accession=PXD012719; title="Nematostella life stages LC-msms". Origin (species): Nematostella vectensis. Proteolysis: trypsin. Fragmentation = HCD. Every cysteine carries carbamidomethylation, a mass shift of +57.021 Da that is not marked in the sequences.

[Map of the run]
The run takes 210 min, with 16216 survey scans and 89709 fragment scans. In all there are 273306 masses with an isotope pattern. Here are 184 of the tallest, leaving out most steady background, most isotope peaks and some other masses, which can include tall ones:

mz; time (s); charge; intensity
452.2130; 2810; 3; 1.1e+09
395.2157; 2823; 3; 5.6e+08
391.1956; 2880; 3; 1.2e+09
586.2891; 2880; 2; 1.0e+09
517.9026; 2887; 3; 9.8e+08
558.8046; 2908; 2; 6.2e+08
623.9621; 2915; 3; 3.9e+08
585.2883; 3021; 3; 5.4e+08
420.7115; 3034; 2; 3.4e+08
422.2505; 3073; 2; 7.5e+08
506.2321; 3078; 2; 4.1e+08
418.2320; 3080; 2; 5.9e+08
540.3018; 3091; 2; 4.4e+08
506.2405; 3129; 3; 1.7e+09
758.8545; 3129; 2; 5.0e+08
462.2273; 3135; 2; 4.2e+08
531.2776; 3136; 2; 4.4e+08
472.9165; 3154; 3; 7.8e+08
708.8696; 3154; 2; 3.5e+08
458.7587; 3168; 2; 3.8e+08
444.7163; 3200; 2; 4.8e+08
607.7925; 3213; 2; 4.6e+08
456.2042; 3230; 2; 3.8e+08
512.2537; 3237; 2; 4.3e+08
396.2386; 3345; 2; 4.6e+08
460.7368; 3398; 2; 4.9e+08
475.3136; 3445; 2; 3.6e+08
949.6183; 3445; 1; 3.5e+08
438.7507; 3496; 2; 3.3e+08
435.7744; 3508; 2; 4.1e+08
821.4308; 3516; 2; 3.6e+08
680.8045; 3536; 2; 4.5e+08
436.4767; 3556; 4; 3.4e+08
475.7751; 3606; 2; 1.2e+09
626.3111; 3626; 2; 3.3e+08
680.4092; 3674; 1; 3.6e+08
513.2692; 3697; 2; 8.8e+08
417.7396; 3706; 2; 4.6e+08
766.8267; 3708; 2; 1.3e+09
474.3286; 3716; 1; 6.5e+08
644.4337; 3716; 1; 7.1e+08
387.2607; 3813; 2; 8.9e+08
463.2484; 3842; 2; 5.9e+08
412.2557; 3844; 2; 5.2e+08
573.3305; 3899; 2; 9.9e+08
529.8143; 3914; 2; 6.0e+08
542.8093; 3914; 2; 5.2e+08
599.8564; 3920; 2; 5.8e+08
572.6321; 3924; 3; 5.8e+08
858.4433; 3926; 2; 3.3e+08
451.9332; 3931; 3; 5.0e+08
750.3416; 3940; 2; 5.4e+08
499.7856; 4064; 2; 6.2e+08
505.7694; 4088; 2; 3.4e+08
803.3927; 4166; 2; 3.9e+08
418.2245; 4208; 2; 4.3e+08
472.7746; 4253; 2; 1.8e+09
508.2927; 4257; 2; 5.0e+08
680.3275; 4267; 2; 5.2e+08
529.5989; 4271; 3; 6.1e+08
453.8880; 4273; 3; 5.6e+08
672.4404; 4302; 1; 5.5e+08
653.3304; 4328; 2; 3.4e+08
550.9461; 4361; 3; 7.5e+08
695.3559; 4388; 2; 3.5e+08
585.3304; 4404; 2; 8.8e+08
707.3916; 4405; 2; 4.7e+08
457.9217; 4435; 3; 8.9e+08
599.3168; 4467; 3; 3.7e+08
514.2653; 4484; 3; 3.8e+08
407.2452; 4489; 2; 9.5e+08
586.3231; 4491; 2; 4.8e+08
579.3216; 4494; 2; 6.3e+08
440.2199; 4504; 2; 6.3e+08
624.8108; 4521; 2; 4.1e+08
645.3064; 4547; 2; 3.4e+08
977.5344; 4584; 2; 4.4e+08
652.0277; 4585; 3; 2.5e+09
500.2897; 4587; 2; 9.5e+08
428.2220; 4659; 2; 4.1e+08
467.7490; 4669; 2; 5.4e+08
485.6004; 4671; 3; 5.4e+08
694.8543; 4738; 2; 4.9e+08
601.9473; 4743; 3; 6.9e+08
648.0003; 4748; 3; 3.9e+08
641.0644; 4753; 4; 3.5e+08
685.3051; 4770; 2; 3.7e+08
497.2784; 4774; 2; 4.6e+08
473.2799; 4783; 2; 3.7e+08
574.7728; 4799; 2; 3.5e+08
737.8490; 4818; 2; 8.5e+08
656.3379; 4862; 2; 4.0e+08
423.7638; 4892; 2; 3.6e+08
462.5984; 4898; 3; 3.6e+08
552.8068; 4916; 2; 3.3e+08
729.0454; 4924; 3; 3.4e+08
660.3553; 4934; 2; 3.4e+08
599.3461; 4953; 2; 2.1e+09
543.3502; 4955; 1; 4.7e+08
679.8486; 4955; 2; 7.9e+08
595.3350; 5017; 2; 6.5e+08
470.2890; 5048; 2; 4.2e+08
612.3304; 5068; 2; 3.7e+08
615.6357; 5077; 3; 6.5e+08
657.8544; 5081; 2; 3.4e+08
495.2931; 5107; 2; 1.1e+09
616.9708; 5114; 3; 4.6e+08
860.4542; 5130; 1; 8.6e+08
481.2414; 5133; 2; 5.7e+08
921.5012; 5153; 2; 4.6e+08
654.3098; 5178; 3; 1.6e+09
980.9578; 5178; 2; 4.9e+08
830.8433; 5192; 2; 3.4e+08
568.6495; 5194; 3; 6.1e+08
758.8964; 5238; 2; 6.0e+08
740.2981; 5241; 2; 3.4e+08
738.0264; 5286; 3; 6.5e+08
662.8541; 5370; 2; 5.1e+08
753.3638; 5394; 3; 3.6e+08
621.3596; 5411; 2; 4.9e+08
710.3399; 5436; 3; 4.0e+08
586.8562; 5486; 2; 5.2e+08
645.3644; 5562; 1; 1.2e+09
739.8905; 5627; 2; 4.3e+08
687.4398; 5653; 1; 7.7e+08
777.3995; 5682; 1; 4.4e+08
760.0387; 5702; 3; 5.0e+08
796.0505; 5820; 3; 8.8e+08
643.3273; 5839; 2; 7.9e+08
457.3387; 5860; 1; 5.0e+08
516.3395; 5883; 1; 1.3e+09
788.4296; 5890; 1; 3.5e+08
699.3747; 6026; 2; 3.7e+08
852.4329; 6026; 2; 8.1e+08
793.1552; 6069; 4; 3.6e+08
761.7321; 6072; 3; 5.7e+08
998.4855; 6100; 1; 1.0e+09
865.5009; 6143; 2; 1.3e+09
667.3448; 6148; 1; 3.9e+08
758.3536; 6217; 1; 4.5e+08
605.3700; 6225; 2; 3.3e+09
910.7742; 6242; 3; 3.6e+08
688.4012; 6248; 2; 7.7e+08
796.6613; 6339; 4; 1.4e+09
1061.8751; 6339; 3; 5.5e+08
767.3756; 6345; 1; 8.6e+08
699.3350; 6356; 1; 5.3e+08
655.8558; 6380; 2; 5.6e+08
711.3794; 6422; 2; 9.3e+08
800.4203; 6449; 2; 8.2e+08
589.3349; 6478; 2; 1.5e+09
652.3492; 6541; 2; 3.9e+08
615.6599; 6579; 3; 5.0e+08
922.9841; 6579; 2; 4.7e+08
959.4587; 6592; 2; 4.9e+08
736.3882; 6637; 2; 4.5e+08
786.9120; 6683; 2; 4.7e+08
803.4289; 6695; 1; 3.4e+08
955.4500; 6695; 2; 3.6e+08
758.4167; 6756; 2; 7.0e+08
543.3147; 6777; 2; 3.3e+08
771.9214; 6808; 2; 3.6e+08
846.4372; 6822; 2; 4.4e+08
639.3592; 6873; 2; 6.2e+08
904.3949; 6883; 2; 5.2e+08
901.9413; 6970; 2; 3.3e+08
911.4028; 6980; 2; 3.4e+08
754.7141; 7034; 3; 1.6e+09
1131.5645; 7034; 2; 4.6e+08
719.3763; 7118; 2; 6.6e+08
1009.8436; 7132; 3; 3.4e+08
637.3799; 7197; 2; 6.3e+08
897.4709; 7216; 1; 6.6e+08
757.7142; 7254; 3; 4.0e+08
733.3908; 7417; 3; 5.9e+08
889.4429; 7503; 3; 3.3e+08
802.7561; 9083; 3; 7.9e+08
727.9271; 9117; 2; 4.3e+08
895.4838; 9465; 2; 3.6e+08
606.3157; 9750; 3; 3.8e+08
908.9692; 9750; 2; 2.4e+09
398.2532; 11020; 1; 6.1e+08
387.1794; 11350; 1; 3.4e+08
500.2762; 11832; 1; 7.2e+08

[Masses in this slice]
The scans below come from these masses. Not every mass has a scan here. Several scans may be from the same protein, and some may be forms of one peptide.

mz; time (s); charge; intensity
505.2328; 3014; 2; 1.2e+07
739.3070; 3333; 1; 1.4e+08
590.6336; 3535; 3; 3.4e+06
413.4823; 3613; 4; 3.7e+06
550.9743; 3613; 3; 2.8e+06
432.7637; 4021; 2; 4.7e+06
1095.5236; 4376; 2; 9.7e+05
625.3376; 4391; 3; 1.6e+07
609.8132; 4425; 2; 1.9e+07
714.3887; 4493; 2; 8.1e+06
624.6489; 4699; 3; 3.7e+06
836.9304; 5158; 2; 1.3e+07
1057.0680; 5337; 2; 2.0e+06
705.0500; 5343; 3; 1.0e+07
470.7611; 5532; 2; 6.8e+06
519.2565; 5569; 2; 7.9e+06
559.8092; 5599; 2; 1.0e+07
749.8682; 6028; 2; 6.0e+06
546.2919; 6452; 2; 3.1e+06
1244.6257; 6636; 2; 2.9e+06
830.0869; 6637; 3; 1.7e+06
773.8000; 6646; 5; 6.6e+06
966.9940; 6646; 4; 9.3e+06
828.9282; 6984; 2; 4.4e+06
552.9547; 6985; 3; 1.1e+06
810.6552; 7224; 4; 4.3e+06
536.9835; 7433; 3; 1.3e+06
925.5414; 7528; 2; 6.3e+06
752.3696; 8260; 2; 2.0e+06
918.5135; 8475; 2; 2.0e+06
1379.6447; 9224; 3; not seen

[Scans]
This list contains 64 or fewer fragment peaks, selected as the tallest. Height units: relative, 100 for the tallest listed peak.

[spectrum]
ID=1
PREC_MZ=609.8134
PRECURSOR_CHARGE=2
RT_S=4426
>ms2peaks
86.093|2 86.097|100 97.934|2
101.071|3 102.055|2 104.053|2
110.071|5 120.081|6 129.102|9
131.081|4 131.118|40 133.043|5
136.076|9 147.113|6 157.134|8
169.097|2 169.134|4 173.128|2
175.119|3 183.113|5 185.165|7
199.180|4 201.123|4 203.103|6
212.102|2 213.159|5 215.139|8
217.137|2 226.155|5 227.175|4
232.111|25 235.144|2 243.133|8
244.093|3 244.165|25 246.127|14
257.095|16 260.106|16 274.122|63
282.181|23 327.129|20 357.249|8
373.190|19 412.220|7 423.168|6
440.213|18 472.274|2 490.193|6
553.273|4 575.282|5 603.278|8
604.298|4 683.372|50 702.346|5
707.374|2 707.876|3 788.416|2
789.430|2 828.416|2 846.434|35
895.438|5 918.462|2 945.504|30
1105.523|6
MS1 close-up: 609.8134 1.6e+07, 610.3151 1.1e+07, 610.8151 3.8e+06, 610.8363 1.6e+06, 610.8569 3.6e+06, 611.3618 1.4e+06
Best hit: ICVYPNDLPK [confident, 99%]
Source protein: PB1 domain-containing protein (NEMVEDRAFT_v1g243127, A7S631)
Fragment ions: y1 = 147.113, y2 = 244.165, y3 = 357.249, y4 = 472.274, y6 = 683.372, y7 = 846.434, y8 = 945.504, y9 = 1105.523, y9²⁺ = 553.273, b2 = 274.122, b3 = 373.190, y1-H2O = 129.102, y2-H2O = 226.155, a2 = 246.127, int. PN = 212.102, int. CV-CO = 232.111, int. CV = 260.106, int. PND = 327.129, int. CVY = 423.168, int. PNDL = 440.213, int. YPND = 490.193, imm L/I = 86.097, imm C(cam) = 133.043, imm Y = 136.076

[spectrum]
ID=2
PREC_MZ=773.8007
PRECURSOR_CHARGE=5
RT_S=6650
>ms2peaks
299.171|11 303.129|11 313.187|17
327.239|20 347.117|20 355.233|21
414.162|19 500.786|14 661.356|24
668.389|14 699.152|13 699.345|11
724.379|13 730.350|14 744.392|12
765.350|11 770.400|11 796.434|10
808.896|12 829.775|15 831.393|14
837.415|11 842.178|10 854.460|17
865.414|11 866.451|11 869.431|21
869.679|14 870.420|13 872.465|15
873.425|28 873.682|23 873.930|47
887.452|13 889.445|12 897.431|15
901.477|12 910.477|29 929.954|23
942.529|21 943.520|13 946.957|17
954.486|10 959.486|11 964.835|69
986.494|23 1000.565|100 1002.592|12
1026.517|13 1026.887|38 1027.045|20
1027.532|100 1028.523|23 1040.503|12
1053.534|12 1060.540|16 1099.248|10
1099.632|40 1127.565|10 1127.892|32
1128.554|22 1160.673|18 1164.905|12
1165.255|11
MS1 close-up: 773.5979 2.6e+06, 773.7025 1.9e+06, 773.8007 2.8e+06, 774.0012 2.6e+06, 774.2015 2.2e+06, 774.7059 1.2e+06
Best hit: AVALQSNTWYDQTGFKPAAYISDHVVPEASKDLLK with an M+2 precursor [probable, 85%] or another sequence or form [unlikely, 15%]
Source protein: PB1 domain-containing protein (NEMVEDRAFT_v1g243127, A7S631)
Fragment ions: y9 = 1000.565, y9²⁺ = 500.786, y10 = 1099.632, y12²⁺ = 668.389, y19²⁺ = 1027.045, y25³⁺ = 910.477, y26³⁺ = 964.835, y28³⁺ = 1060.540, y30³⁺ = 1127.565, b4 = 355.233, b16-NH3²⁺ = 897.431, a4 = 327.239, int. SNT = 303.129, int. ALQ = 313.187, y30³⁺ iso1 = 1127.892

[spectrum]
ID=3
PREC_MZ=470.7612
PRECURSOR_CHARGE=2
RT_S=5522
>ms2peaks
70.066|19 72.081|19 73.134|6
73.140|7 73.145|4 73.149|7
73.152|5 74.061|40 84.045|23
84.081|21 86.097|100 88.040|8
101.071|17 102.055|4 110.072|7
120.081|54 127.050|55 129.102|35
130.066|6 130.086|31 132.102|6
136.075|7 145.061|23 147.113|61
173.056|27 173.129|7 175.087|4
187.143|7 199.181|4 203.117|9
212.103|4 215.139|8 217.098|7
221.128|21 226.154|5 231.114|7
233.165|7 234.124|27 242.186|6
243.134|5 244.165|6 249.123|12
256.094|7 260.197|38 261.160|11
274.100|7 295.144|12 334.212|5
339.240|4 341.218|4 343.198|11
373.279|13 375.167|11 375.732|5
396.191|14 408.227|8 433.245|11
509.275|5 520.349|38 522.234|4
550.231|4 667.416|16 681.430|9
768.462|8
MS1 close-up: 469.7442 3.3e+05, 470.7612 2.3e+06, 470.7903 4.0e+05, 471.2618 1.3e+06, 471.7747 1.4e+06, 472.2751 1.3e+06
Best hit: GDTFFIIK [confident, 99%]
Source protein: cGMP-dependent protein kinase (NEMVEDRAFT_v1g244400, A7SCZ7)
Fragment ions: y1 = 147.113, y2 = 260.197, y3 = 373.279, y4 = 520.349, y5 = 667.416, y5²⁺ = 334.212, y6 = 768.462, b2 = 173.056, b3 = 274.100, y1-H2O = 129.102, y1-NH3 = 130.086, y2-H2O = 242.186, y6-H2O²⁺ = 375.732, y7-H2O²⁺ = 433.245, b3-H2O = 256.094, b5-H2O = 550.231, a2 = 145.061, int. TF-CO = 221.128, int. TF-H2O = 231.114, int. FI-CO = 233.165, int. TF = 249.123, int. FI = 261.160, int. FF = 295.144, int. TFF = 396.191, int. FFI = 408.227, int. TFFI = 509.275, imm T = 74.061, imm K-NH3 = 84.081, imm L/I = 86.097, imm D = 88.040, imm F = 120.081

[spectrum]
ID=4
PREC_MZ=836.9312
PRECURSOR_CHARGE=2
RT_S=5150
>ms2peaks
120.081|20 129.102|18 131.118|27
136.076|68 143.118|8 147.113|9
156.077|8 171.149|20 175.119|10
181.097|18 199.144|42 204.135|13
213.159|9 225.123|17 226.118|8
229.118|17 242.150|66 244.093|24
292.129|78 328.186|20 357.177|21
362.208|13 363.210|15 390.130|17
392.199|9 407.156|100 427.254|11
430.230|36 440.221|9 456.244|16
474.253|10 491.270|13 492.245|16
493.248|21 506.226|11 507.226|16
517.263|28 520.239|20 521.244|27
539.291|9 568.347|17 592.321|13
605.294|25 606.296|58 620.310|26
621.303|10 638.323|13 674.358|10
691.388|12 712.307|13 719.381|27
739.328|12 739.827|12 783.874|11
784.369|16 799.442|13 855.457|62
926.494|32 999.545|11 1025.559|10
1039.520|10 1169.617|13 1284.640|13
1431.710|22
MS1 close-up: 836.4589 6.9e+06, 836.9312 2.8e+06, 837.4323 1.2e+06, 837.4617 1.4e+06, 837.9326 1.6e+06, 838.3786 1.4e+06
Best hit: LQFDGSVAPQLSPEGK [confident, 99%]
Source protein: PB1 domain-containing protein (NEMVEDRAFT_v1g243127, A7S631)
Fragment ions: y1 = 147.113, y2 = 204.135, y4 = 430.230, y5 = 517.263, y8 = 855.457, y9 = 926.494, y10 = 1025.559, y12 = 1169.617, y13 = 1284.640, y14 = 1431.710, b2 = 242.150, y1-H2O = 129.102, b2-NH3 = 225.123, int. FDGS = 407.156, imm F = 120.081

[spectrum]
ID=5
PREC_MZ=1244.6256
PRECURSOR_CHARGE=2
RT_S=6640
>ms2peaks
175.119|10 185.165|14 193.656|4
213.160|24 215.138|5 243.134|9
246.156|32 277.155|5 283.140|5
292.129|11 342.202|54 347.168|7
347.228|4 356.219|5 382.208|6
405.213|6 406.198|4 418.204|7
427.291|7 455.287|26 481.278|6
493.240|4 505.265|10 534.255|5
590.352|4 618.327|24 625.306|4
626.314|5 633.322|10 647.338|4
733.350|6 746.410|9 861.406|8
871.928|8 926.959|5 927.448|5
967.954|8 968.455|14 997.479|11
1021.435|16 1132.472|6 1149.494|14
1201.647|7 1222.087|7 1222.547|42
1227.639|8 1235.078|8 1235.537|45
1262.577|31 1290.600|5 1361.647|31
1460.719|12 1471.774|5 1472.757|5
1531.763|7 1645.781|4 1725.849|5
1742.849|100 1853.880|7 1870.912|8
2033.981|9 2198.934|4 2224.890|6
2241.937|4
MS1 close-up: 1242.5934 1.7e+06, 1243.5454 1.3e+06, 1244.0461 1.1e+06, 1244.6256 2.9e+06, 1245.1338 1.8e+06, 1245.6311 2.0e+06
Best hit: VIEIYQPNAVVLQCGADSLAGDR [confident, 99%]
Source protein: histone deacetylase (NEMVEDRAFT_v1g79092, A7RFA3)
Fragment ions: y1 = 175.119, y3 = 347.168, y4 = 418.204, y6 = 618.327, y7 = 733.350, y9 = 861.406, y10 = 1021.435, y11 = 1149.494, y12 = 1262.577, y13 = 1361.647, y14 = 1460.719, y15 = 1531.763, y16 = 1645.781, y17 = 1742.849, y17²⁺ = 871.928, y19 = 2033.981, b2 = 213.160, b3 = 342.202, b4 = 455.287, b6 = 746.410, y11-NH3 = 1132.472, y18-H2O²⁺ = 926.959, y18-NH3²⁺ = 927.448, a2 = 185.165, a4 = 427.291, int. IE-CO = 215.138, int. IE = 243.134, int. IY = 277.155, int. PNA = 283.140, int. YQ = 292.129, int. IEI = 356.219, int. PNAV = 382.208, int. IYQ = 405.213, int. EIY = 406.198, int. PNAVV = 481.278, int. EIYQ = 534.255

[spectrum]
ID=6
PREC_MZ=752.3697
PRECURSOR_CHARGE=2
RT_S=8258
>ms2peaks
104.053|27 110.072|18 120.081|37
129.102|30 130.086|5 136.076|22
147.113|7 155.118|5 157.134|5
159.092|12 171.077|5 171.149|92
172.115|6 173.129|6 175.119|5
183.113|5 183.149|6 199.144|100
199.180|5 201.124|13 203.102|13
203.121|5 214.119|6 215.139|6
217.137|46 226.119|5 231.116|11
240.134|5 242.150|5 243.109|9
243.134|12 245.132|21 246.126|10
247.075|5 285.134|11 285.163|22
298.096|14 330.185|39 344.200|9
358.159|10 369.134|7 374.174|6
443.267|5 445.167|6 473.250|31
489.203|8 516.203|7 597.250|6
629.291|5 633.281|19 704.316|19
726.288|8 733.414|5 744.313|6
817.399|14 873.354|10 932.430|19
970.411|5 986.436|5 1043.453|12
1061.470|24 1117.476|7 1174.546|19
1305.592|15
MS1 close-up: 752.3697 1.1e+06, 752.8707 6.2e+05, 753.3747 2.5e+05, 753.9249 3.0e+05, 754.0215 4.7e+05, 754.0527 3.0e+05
Best hit: VVMLEDLACHFGL [confident, 99%]
Source protein: DDRGK domain-containing protein 1 (NEMVEDRAFT_v1g98787, A7RZE8)
Fragment ions: y4 = 473.250, y5 = 633.281, y6 = 704.316, y7 = 817.399, y8 = 932.430, y9 = 1061.470, y10 = 1174.546, y11 = 1305.592, b2 = 199.144, b3 = 330.185, b4 = 443.267, y9-H2O = 1043.453, a2 = 171.149, int. VM-CO = 203.121, int. LE-CO = 215.139, int. ML-CO = 217.137, int. VM = 231.116, int. LE = 243.134, int. ML = 245.132, int. HF = 285.134, int. CH = 298.096, int. VML = 344.200, int. LED = 358.159, int. ACH = 369.134, int. MLE = 374.174, int. CHF = 445.167, int. MLED = 489.203, int. ACHF = 516.203, imm M = 104.053, imm H = 110.072, imm F = 120.081

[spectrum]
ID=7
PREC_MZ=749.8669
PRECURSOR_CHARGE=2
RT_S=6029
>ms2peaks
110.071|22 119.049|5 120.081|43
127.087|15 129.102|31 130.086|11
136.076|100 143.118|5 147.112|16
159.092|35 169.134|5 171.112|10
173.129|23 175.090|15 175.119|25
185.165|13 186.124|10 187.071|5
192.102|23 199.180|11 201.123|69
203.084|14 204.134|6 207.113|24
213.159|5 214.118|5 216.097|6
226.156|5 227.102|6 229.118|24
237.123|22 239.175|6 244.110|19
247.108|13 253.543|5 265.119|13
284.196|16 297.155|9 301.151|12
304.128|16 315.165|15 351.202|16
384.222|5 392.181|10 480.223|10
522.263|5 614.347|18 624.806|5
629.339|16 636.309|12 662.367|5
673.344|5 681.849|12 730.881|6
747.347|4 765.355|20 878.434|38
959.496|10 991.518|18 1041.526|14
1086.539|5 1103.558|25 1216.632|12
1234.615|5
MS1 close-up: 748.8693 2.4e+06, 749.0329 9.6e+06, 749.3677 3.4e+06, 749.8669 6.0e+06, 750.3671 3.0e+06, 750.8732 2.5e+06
Best hit: YTGWLLENGNFGK [confident, 99%]
Source protein: peptidylprolyl isomerase (NEMVEDRAFT_v1g245848, A7SKD6)
Fragment ions: y1 = 147.112, y2 = 204.134, y3 = 351.202, y5 = 522.263, y6 = 636.309, y7 = 765.355, y8 = 878.434, y9 = 991.518, y11 = 1234.615, b2 = 265.119, y1-H2O = 129.102, y1-NH3 = 130.086, y2-H2O = 186.124, y7-H2O = 747.347, b2-H2O = 247.108, b3-H2O = 304.128, a2 = 237.123, imm F = 120.081, imm Y = 136.076, imm W = 159.092

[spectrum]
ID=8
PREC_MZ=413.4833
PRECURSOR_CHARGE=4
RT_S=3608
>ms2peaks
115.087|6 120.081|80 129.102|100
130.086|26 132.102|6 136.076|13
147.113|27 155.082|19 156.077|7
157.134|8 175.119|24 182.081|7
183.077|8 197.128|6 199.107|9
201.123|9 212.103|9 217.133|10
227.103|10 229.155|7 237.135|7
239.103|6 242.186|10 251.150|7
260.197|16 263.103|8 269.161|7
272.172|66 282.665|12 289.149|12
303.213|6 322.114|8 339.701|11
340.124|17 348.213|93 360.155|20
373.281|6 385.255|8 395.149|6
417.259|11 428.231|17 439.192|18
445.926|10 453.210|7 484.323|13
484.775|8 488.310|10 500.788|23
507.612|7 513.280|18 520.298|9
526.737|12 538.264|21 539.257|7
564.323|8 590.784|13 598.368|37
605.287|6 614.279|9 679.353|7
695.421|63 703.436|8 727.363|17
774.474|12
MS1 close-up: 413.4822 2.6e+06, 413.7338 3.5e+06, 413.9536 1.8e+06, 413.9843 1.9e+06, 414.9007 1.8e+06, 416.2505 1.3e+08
Best hit: ISDHVVPEASKDLLK [confident, 99%]
Source protein: PB1 domain-containing protein (NEMVEDRAFT_v1g243127, A7S631)
Fragment ions: y1 = 147.113, y2 = 260.197, y3 = 373.281, y4 = 488.310, y6 = 703.436, y7 = 774.474, y9²⁺ = 500.788, y12³⁺ = 445.926, y14³⁺ = 513.280, b2 = 201.123, b4 = 453.210, y1-H2O = 129.102, y1-NH3 = 130.086, y2-H2O = 242.186

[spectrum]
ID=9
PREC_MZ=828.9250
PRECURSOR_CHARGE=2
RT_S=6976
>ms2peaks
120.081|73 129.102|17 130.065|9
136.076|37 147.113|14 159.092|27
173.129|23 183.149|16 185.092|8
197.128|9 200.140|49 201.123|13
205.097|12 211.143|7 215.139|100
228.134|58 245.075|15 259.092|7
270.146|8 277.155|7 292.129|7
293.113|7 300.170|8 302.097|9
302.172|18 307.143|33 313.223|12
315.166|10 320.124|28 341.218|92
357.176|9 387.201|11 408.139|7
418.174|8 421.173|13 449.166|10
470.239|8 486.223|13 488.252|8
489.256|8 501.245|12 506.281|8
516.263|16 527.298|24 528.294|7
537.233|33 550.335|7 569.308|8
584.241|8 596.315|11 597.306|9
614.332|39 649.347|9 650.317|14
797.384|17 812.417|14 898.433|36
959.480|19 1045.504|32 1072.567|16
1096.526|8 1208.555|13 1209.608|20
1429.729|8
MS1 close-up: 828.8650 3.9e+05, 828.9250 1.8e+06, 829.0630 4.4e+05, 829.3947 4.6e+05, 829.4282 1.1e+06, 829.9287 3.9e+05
Best hit: NIEEVLFYSTSNLK [confident, 99%]
Source protein: PB1 domain-containing protein (NEMVEDRAFT_v1g243127, A7S631)
Fragment ions: y1 = 147.113, y6 = 649.347, y7 = 812.417, y8 = 959.480, y9 = 1072.567, y12 = 1429.729, b2 = 228.134, b3 = 357.176, b4 = 486.223, y1-H2O = 129.102, a2 = 200.140, int. SNL = 315.166, imm F = 120.081, imm Y = 136.076
Probable second peptide in the scan: FGDEYFTFITECK (2+), giving b2 = 205.097, y2 = 307.143, b3 = 320.124, b4 = 449.166, y4 = 537.233, y5 = 650.317, y6 = 797.384, y7 = 898.433, y8 = 1045.504

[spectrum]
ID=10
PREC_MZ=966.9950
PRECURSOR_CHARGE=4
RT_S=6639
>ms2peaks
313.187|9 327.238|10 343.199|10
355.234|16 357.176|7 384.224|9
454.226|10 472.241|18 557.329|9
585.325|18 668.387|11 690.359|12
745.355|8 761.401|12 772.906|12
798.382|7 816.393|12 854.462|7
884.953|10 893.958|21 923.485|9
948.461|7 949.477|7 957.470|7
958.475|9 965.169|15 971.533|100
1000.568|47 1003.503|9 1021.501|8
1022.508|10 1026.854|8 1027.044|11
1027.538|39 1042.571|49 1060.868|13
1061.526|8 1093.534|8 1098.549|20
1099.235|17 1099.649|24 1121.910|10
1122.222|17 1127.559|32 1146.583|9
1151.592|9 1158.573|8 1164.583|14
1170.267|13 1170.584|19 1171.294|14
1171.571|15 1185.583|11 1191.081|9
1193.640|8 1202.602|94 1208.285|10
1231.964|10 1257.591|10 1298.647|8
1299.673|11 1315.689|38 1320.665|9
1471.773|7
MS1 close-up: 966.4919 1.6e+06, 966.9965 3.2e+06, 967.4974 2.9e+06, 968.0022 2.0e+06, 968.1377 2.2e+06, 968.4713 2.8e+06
Best hit: AVALQSN[+0.9840]TWYDQTGFKPAAYISDHVVPEASKDLLK with an M+1 precursor [possible, 45%] or AVALQSNTWYDQTGFKPAAYISDHVVPEASKDLLK with an M+2 precursor [unlikely, 25%] or AVALQSNTWYDQ[+0.9840]TGFKPAAYISDHVVPEASKDLLK with an M+1 precursor [unlikely, 10%] or AVALQ[+0.9840]SNTWYDQTGFKPAAYISDHVVPEASKDLLK with an M+1 precursor [unlikely, 5%]
Deamidation and a 13C precursor both add about 1 Da.
Source protein: PB1 domain-containing protein (NEMVEDRAFT_v1g243127, A7S631)
Fragment ions for the first candidate: y9 = 1000.568, y10 = 1099.649, y12²⁺ = 668.387, y19²⁺ = 1027.044, y27³⁺ = 1026.854, y31³⁺ = 1170.584, y32³⁺ = 1208.285, y33³⁺ = 1231.964, b4 = 355.234, b32³⁺ = 1164.583, a4 = 327.238, y19²⁺ iso1 = 1027.538

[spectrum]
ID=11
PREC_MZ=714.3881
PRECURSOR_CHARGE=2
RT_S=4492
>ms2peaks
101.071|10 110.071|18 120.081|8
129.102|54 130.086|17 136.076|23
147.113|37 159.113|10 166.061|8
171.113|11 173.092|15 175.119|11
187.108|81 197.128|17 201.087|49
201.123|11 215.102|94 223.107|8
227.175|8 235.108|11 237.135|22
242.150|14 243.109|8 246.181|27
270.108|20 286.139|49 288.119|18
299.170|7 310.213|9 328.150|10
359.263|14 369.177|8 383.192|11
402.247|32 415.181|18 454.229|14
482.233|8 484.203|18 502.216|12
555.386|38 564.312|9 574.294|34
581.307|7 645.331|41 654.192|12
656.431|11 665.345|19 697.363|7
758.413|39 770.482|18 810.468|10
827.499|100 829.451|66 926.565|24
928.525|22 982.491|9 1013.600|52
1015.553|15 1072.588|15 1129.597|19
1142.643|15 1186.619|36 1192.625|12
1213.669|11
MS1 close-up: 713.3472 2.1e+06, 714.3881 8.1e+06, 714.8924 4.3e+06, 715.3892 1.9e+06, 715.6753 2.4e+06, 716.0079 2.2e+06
Best hit: GALGGGSVALAGDGGLR [confident, 99%]
Source protein: PB1 domain-containing protein (NEMVEDRAFT_v1g243127, A7S631)
Fragment ions: y1 = 175.119, y4 = 402.247, y6 = 574.294, y7 = 645.331, y8 = 758.413, y9 = 829.451, y10 = 928.525, y11 = 1015.553, y13 = 1129.597, y14 = 1186.619, b3 = 242.150, b4 = 299.170, b7-H2O = 482.233, b8-H2O = 581.307, a2 = 101.071

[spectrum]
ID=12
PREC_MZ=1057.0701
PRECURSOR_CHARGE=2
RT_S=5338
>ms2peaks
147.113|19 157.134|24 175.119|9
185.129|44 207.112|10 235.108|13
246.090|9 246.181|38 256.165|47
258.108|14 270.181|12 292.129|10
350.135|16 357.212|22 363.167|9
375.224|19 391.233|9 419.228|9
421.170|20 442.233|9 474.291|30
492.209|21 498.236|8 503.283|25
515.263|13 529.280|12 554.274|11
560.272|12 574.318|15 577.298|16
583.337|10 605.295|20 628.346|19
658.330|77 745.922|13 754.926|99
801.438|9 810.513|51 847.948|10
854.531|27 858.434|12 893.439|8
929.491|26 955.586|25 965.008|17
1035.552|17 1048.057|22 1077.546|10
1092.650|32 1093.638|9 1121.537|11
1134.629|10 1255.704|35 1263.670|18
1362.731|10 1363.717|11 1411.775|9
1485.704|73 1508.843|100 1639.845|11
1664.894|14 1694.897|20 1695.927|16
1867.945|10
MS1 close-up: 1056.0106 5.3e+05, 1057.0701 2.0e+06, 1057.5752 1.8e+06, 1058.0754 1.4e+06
Best hit: AIAYGEPGVYHTGPLIVEVK [confident, 99%]
Source protein: Sialate O-acetylesterase domain-containing protein (NEMVEDRAFT_v1g103646, A7S3W8)
Fragment ions: y1 = 147.113, y2 = 246.181, y3 = 375.224, y4 = 474.291, y8 = 854.531, y9 = 955.586, y10 = 1092.650, y11 = 1255.704, y11²⁺ = 628.346, y13 = 1411.775, y14 = 1508.843, y14²⁺ = 754.926, y16 = 1694.897, y16²⁺ = 847.948, y17²⁺ = 929.491, y18²⁺ = 965.008, b2 = 185.129, b3 = 256.165, b4 = 419.228, b6 = 605.295, b9 = 858.434, b16 = 1639.845, b18 = 1867.945, y3-H2O = 357.212, y14-H2O²⁺ = 745.922, a2 = 157.134, a4 = 391.233, a6 = 577.298, parent-H2O²⁺ = 1048.057, int. AY-CO = 207.112, int. AY = 235.108, int. AYG = 292.129, int. YGE = 350.135, int. AYGE = 421.170, int. PGVYH = 554.274

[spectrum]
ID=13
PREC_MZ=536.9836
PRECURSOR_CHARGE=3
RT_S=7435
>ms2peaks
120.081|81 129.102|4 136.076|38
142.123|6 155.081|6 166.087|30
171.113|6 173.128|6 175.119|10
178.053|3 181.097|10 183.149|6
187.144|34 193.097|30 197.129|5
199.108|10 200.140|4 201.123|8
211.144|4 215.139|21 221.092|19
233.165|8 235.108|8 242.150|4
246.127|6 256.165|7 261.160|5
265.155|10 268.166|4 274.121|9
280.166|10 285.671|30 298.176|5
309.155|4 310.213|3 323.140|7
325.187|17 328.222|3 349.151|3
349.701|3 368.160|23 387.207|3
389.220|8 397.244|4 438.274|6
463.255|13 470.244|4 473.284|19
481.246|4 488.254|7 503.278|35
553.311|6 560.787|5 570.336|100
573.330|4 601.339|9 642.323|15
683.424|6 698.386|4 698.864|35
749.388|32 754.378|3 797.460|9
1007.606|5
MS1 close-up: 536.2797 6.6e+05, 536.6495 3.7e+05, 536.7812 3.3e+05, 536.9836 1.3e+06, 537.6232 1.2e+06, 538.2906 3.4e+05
Best hit: TLICLPLNLPGIQR with an M+1 precursor [confident, 99%]
Source protein: Acyl-CoA dehydrogenase 6 (NEMVEDRAFT_v1g247336, A7STN4)
Fragment ions: y1 = 175.119, y4 = 473.284, y5 = 570.336, y5²⁺ = 285.671, y6 = 683.424, y7 = 797.460, y9 = 1007.606, b2 = 215.139, b3 = 328.222, b4 = 488.254, b5 = 601.339, b6 = 698.386, y5-NH3 = 553.311, b2-H2O = 197.129, b3-H2O = 310.213, b4-H2O = 470.244, a2 = 187.144, int. LPG = 268.166, int. PLN = 325.187, int. LIC = 387.207, int. LPLN = 438.274

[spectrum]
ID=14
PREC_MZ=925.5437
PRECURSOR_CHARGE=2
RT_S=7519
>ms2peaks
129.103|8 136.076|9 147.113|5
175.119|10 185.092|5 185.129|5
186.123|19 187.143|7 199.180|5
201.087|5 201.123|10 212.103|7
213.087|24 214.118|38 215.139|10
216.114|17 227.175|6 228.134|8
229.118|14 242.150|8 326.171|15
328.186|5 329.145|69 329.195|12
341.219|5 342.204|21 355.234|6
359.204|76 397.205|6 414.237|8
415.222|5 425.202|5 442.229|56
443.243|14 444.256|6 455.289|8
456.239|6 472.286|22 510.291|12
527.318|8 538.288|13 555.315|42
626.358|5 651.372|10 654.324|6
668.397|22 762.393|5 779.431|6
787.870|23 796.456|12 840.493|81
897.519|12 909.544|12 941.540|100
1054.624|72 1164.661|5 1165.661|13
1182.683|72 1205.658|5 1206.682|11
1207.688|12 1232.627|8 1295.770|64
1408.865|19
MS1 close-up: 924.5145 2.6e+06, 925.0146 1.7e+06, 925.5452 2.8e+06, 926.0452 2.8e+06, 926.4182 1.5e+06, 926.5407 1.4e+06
Best hit: NVDLLLQITPTAVIPSR [confident, 99%]
Source protein: PB1 domain-containing protein (NEMVEDRAFT_v1g243127, A7S631)
Fragment ions: y1 = 175.119, y3 = 359.204, y4 = 472.286, y8 = 840.493, y9 = 941.540, y10 = 1054.624, y11 = 1182.683, y12 = 1295.770, b2 = 214.118, b3 = 329.145, b4 = 442.229, b5 = 555.315, b6 = 668.397, b7 = 796.456, b8 = 909.544, y11-NH3 = 1165.661, b4-NH3 = 425.202, b5-NH3 = 538.288, b6-NH3 = 651.372, b7-NH3 = 779.431, a2 = 186.123, a4 = 414.237, a5 = 527.318, int. PS = 185.092, int. IT-CO = 187.143, int. LL-CO = 199.180, int. DL-CO = 201.123, int. IT = 215.139, int. LL = 227.175, int. DL = 229.118, int. LQ = 242.150, int. VDL = 328.186, int. DLL = 342.204, int. LLQ = 355.234, int. DLLL = 455.289

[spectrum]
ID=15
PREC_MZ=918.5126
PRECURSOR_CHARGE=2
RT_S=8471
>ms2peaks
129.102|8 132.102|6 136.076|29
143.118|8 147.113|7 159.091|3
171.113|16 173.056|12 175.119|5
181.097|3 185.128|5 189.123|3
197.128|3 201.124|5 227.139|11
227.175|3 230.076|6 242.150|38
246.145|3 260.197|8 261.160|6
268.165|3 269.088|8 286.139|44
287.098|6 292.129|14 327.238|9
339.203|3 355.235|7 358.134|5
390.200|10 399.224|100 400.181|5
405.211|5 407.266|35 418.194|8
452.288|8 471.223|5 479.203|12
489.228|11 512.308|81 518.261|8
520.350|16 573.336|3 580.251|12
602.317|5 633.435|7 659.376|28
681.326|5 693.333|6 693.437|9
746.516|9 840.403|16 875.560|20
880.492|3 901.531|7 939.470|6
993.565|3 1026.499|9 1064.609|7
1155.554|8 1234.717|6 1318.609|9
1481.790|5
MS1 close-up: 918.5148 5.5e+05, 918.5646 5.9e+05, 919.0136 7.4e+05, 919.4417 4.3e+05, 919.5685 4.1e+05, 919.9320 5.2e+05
Best hit: AVALPLGALGGGSVALAGDGGL [confident, 99%]
Source protein: PB1 domain-containing protein (NEMVEDRAFT_v1g243127, A7S631)
Fragment ions: y1 = 132.102, y2 = 189.123, y3 = 246.145, y5 = 418.194, y6 = 489.228, y7 = 602.317, y18 = 1481.790, b2 = 171.113, b3 = 242.150, b4 = 355.235, b5 = 452.288, b8 = 693.437, b13 = 1064.609, b15 = 1234.717, y5-H2O = 400.181, y6-H2O = 471.223, a2 = 143.118, a4 = 327.238

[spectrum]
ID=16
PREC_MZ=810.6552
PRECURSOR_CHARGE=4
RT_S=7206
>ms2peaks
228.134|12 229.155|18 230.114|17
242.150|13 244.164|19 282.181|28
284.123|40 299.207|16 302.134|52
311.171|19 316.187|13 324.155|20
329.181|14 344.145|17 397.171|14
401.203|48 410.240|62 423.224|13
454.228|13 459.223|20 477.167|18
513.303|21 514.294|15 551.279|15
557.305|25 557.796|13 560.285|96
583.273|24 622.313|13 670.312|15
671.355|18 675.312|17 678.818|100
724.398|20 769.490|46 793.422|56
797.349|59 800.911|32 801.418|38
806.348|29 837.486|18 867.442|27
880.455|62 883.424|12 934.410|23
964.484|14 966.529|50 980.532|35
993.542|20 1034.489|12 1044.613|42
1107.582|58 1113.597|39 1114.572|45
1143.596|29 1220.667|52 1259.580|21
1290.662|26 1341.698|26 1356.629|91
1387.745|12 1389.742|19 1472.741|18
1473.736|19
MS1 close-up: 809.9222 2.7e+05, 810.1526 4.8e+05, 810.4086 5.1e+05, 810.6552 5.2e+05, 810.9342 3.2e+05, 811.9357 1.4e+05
Best hit: KLVGDPNLEFVEMPALQPPEVQMDPNMAK with an M+2 precursor [probable, 90%]
Source protein: GTP-binding nuclear protein (NEMVEDRAFT_v1g170199, A7SG05)
Fragment ions: y5 = 560.285, y6 = 675.312, y7 = 806.348, y8 = 934.410, y11 = 1259.580, y12 = 1356.629, y12²⁺ = 678.818, y16²⁺ = 883.424, b5 = 513.303, b7 = 724.398, b8 = 837.486, b9 = 966.529, b10 = 1113.597, b10²⁺ = 557.305, b12 = 1341.698, b12²⁺ = 671.355, b13 = 1472.741, y12-NH3²⁺ = 670.312, b8-H2O²⁺ = 410.240, b21-H2O²⁺ = 1143.596, int. PAL = 282.181, int. PPE = 324.155, int. PPEV = 423.224, int. PNLE = 454.228, int. PPEVQ = 551.279, b13 iso1 = 1473.736

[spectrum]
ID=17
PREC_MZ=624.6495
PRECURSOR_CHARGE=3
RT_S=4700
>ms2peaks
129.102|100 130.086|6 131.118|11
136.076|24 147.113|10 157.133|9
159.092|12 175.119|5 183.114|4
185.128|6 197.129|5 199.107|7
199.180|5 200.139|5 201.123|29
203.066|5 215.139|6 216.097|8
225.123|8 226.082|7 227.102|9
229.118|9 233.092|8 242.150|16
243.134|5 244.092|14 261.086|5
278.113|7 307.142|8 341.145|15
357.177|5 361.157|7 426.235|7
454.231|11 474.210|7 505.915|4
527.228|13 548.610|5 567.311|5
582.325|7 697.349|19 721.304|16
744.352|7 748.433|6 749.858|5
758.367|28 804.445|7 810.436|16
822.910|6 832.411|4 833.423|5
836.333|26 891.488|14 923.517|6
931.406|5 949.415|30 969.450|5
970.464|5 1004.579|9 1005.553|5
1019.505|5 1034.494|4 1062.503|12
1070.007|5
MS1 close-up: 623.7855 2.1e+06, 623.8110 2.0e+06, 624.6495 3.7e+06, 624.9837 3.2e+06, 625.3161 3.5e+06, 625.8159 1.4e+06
Best hit: DLKPENLLLDGHGYCK [confident, 99%]
Source protein: cGMP-dependent protein kinase (NEMVEDRAFT_v1g244400, A7SCZ7)
Fragment ions: y1 = 147.113, y2 = 307.142, y4 = 527.228, y6 = 721.304, y6²⁺ = 361.157, y7 = 836.333, y8 = 949.415, y9 = 1062.503, y13²⁺ = 758.367, y13³⁺ = 505.915, y14³⁺ = 548.610, b2 = 229.118, b6 = 697.349, b7 = 810.436, b8 = 923.517, y1-H2O = 129.102, y1-NH3 = 130.086, y8-H2O = 931.406, y13-NH3²⁺ = 749.858, b10-H2O²⁺ = 567.311, a2 = 201.123, int. PEN = 341.145, int. ENL = 357.177, int. PENL = 454.231, imm Y = 136.076

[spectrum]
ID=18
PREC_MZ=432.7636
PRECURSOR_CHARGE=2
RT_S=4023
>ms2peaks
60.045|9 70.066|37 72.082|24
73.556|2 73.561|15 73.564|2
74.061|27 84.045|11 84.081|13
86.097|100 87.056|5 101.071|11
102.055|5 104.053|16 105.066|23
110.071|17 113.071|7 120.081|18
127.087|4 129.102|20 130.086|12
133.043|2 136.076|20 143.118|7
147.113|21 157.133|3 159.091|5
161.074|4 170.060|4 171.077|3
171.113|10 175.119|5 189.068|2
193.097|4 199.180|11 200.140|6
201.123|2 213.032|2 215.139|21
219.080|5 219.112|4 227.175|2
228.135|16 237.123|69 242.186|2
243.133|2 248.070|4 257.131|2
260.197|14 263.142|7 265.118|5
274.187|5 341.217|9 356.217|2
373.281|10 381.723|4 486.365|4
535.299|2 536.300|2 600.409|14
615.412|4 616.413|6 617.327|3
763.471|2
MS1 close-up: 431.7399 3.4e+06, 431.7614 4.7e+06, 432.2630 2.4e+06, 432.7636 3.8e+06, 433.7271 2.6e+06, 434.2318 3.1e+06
Best hit: TYNIILK [confident, 99%]
Source protein: cGMP-dependent protein kinase (NEMVEDRAFT_v1g244400, A7SCZ7)
Fragment ions: y1 = 147.113, y2 = 260.197, y3 = 373.281, y4 = 486.365, y5 = 600.409, y6 = 763.471, b2 = 265.118, y1-H2O = 129.102, y1-NH3 = 130.086, y2-H2O = 242.186, a1 = 74.061, a2 = 237.123, int. II-CO = 199.180, int. NI-CO = 200.140, int. II = 227.175, int. NI = 228.135, int. NII = 341.217, imm K-NH3 = 84.081, imm L/I = 86.097, imm N = 87.056, imm Y = 136.076

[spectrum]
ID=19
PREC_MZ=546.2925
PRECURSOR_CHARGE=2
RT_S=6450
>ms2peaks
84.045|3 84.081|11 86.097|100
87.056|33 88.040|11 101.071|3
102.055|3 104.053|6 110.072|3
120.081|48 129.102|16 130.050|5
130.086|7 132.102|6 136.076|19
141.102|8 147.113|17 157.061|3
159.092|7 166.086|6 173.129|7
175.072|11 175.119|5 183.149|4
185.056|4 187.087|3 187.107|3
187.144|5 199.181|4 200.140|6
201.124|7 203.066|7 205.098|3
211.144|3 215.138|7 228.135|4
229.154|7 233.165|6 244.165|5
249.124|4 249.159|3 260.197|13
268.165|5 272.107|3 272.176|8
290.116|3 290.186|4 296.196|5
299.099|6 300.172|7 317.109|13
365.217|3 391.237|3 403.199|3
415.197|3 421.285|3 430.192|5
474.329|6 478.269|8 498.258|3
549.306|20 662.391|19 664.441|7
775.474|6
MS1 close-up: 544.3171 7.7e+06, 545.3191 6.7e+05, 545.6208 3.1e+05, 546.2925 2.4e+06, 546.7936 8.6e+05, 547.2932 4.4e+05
Best hit: DSNLLASMLK [confident, 99%]
Source protein: Acyl-CoA dehydrogenase 6 (NEMVEDRAFT_v1g247336, A7STN4)
Fragment ions: y1 = 147.113, y2 = 260.197, y3 = 391.237, y4 = 478.269, y5 = 549.306, y6 = 662.391, y7 = 775.474, b2 = 203.066, b3 = 317.109, b4 = 430.192, y1-H2O = 129.102, y1-NH3 = 130.086, b2-H2O = 185.056, b3-H2O = 299.099, a1 = 88.040, a2 = 175.072, int. NL-CO = 200.140, int. NL = 228.135, int. ASM-H2O = 272.107, int. ASM = 290.116, int. LASM = 403.199, imm K-NH3 = 84.081, imm L/I = 86.097, imm N = 87.056, imm M = 104.053

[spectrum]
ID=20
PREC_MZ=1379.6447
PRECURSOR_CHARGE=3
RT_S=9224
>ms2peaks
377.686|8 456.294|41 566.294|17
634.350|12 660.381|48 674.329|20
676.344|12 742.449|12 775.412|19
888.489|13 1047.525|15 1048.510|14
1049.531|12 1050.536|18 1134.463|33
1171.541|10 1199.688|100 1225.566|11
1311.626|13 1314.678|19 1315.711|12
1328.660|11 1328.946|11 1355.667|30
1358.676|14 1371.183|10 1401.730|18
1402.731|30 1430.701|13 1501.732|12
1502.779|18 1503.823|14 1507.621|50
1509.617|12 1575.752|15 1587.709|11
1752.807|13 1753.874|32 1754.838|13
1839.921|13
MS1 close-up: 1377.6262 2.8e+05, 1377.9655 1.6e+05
Best hit: WFSGTSHDTDPEFPFGFVQLSSYTSDPTLIDGFPAIR with an M+2 precursor [likely, 70%] or WFSGTSHDTDPEFPFGFVQ[+0.9840]LSSYTSDPTLIDGFPAIR with an M+1 precursor [unlikely, 15%]
Deamidation and a 13C precursor both add about 1 Da.
Source protein: Sialate O-acetylesterase domain-containing protein (NEMVEDRAFT_v1g103646, A7S3W8)
Fragment ions for the first candidate: y4 = 456.294, y6 = 660.381, y7 = 775.412, y8 = 888.489, y11 = 1199.688, y13 = 1401.730, y14 = 1502.779, y17 = 1839.921, y24²⁺ = 1314.678, b10 = 1134.463, b13 = 1507.621, int. PFGFVQ = 676.344, y13 iso1 = 1402.731

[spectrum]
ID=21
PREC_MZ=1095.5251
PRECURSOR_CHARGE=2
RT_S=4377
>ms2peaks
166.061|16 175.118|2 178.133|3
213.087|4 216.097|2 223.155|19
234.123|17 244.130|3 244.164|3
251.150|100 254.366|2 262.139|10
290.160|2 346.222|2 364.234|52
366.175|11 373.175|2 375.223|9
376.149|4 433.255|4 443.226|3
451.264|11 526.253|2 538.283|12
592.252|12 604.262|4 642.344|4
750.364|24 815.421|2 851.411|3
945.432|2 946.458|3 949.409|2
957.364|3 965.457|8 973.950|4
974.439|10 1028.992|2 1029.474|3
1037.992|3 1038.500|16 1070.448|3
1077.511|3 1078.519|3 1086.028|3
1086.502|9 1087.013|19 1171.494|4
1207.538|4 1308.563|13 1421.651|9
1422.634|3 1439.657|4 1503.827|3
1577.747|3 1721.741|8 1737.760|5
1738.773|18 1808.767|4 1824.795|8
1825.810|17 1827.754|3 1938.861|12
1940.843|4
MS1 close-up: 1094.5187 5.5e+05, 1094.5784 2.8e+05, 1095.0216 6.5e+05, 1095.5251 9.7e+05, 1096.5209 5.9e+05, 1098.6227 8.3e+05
Best hit: LHISPSNMTNQNTPDYLDK with an M+2 precursor [likely, 75%] or LHISPSNMTNQ[+0.9840]NTPDYLDK with an M+1 precursor [unlikely, 20%]
Deamidation and a 13C precursor both add about 1 Da.
Source protein: histone deacetylase (NEMVEDRAFT_v1g79092, A7RFA3)
Fragment ions for the first candidate: y2 = 262.139, y3 = 375.223, y4 = 538.283, y6 = 750.364, y7 = 851.411, y8 = 965.457, y10 = 1207.538, y12 = 1439.657, y15 = 1737.760, y16 = 1824.795, y18²⁺ = 1037.992, b2 = 251.150, b3 = 364.234, b4 = 451.264, y2-H2O = 244.130, y12-NH3 = 1422.634, y18-NH3²⁺ = 1029.474, b3-H2O = 346.222, b4-H2O = 433.255, b10-H2O = 1077.511, b13-NH3 = 1421.651, a2 = 223.155, int. PD = 213.087, int. TN = 216.097, int. PDY = 376.149, int. PDYLD = 604.262, y18²⁺ iso1 = 1038.500, b10-H2O iso1 = 1078.519, y15 iso1 = 1738.773, y16 iso1 = 1825.810

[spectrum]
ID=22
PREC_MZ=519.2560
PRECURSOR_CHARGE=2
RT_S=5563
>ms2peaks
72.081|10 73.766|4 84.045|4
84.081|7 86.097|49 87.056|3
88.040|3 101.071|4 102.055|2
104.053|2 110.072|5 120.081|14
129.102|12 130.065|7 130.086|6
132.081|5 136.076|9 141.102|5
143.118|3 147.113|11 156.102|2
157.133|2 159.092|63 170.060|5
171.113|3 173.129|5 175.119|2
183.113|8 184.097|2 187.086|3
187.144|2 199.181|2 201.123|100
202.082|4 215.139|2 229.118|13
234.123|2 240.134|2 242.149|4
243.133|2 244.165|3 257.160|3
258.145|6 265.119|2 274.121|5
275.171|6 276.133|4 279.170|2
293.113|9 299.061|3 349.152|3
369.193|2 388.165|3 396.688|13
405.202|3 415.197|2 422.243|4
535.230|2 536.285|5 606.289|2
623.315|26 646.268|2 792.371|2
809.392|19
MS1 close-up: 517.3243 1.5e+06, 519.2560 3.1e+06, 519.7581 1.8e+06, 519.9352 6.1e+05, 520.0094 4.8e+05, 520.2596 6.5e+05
Best hit: DLWSNFQK [confident, 99%]
Source protein: PB1 domain-containing protein (NEMVEDRAFT_v1g243127, A7S631)
Fragment ions: y1 = 147.113, y2 = 275.171, y3 = 422.243, y4 = 536.285, y5 = 623.315, y6 = 809.392, y6²⁺ = 405.202, b2 = 229.118, b3 = 415.197, y1-H2O = 129.102, y1-NH3 = 130.086, y2-H2O = 257.160, y2-NH3 = 258.145, y5-NH3 = 606.289, y6-NH3 = 792.371, y6-NH3²⁺ = 396.688, a1 = 88.040, a2 = 201.123, int. SN = 202.082, int. WS = 274.121, int. FQ = 276.133, int. SNF = 349.152, int. WSN = 388.165, int. WSNF = 535.230, imm Q-NH3 = 84.045, imm K-NH3 = 84.081, imm L/I = 86.097, imm N = 87.056, imm Q = 101.071, imm F = 120.081, imm W = 159.092

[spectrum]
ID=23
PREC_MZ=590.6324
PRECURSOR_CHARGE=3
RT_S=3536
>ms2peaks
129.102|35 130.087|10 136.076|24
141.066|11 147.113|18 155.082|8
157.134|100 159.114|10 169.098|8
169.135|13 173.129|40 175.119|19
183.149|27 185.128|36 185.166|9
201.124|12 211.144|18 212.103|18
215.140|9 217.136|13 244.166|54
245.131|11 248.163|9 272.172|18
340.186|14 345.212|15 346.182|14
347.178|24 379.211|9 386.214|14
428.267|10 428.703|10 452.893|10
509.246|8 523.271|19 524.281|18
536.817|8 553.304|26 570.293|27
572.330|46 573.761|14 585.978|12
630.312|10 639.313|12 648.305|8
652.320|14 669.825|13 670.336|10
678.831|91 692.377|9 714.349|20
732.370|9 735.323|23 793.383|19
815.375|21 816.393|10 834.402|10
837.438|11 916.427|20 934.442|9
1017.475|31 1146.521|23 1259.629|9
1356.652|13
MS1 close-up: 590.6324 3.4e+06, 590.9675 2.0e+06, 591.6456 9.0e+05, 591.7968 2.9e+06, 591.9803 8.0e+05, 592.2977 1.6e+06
Best hit: ALGTAPLETTYEHNPR [confident, 99%]
Source protein: Membrane insertase YidC/Oxa/ALB C-terminal domain-containing protein (NEMVEDRAFT_v1g33386, A7RMF7)
Fragment ions: y1 = 175.119, y2 = 272.172, y3 = 386.214, y4 = 523.271, y5 = 652.320, y6 = 815.375, y7 = 916.427, y8 = 1017.475, y8²⁺ = 509.246, y9 = 1146.521, y9²⁺ = 573.761, y10²⁺ = 630.312, y11 = 1356.652, y11²⁺ = 678.831, y12²⁺ = 714.349, y14²⁺ = 793.383, b2 = 185.128, y11-H2O²⁺ = 669.825, a2 = 157.134, int. AP = 169.098, int. PL-CO = 183.149, int. PL = 211.144, int. NP = 212.103, int. PLE = 340.186, imm Y = 136.076

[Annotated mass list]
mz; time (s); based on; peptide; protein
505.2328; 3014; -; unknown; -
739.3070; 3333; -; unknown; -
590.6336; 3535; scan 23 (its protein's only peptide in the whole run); ALGTAPLETTYEHNPR; Membrane insertase YidC/Oxa/ALB C-terminal domain-containing protein (A7RMF7) (rests on one peptide)
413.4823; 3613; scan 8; ISDHVVPEASKDLLK; PB1 domain-containing protein (A7S631)
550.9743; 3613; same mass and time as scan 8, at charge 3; ISDHVVPEASKDLLK; PB1 domain-containing protein (A7S631)
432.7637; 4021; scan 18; TYNIILK; cGMP-dependent protein kinase (A7SCZ7)
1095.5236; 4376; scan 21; LHISPSNMTNQNTPDYLDK with an M+2 precursor (uncertain); histone deacetylase (A7RFA3)
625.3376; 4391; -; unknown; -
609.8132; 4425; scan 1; ICVYPNDLPK; PB1 domain-containing protein (A7S631)
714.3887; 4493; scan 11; GALGGGSVALAGDGGLR; PB1 domain-containing protein (A7S631)
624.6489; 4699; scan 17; DLKPENLLLDGHGYCK; cGMP-dependent protein kinase (A7SCZ7)
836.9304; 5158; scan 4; LQFDGSVAPQLSPEGK; PB1 domain-containing protein (A7S631)
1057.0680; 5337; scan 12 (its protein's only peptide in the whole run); AIAYGEPGVYHTGPLIVEVK; Sialate O-acetylesterase domain-containing protein (A7S3W8) (rests on one peptide)
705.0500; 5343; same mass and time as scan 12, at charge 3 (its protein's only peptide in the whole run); AIAYGEPGVYHTGPLIVEVK; Sialate O-acetylesterase domain-containing protein (A7S3W8) (rests on one peptide)
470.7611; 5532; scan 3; GDTFFIIK; cGMP-dependent protein kinase (A7SCZ7)
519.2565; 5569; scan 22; DLWSNFQK; PB1 domain-containing protein (A7S631)
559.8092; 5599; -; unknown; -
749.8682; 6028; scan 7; YTGWLLENGNFGK; peptidylprolyl isomerase (A7SKD6)
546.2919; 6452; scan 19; DSNLLASMLK; Acyl-CoA dehydrogenase 6 (A7STN4)
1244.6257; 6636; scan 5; VIEIYQPNAVVLQCGADSLAGDR; histone deacetylase (A7RFA3)
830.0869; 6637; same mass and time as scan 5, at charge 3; VIEIYQPNAVVLQCGADSLAGDR; histone deacetylase (A7RFA3)
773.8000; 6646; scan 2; AVALQSNTWYDQTGFKPAAYISDHVVPEASKDLLK with an M+2 precursor; PB1 domain-containing protein (A7S631)
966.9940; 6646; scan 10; AVALQSN[+0.9840]TWYDQTGFKPAAYISDHVVPEASKDLLK with an M+1 precursor (uncertain); PB1 domain-containing protein (A7S631)
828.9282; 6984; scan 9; NIEEVLFYSTSNLK; PB1 domain-containing protein (A7S631)
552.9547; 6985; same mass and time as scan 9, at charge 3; NIEEVLFYSTSNLK; PB1 domain-containing protein (A7S631)
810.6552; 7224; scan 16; KLVGDPNLEFVEMPALQPPEVQMDPNMAK with an M+2 precursor; GTP-binding nuclear protein (A7SG05)
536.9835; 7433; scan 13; TLICLPLNLPGIQR with an M+1 precursor; Acyl-CoA dehydrogenase 6 (A7STN4)
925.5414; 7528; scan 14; NVDLLLQITPTAVIPSR; PB1 domain-containing protein (A7S631)
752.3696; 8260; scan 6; VVMLEDLACHFGL; DDRGK domain-containing protein 1 (A7RZE8)
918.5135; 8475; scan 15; AVALPLGALGGGSVALAGDGGL; PB1 domain-containing protein (A7S631)
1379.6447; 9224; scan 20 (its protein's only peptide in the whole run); WFSGTSHDTDPEFPFGFVQLSSYTSDPTLIDGFPAIR with an M+2 precursor (uncertain); Sialate O-acetylesterase domain-containing protein (A7S3W8) (rests on one peptide)

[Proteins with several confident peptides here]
- Scans 1, 2, 4, 8, 9, 10, 11, 14, 15 and 22: 9 peptides of PB1 domain-containing protein (NEMVEDRAFT_v1g243127, A7S631). These scans cover residues 160-182, 213-247, 406-429, 490-503, 589-605 and 826-835 of its 1090 residues.
- Scans 3, 17 and 18: 3 peptides of cGMP-dependent protein kinase (NEMVEDRAFT_v1g244400, A7SCZ7). These scans cover residues 240-247, 475-490 and 557-563 of its 661 residues.
- Scans 5 and 21: 2 peptides of histone deacetylase (NEMVEDRAFT_v1g79092, A7RFA3). These scans cover residues 249-271 and 344-362 of its 442 residues.
- Scans 12 and 20: 2 peptides of Sialate O-acetylesterase domain-containing protein (NEMVEDRAFT_v1g103646, A7S3W8). These scans cover residues 302-338 and 392-411 of its 500 residues.
- Scans 13 and 19: 2 peptides of Acyl-CoA dehydrogenase 6 (NEMVEDRAFT_v1g247336, A7STN4). These scans cover residues 226-239 and 355-364 of its 431 residues.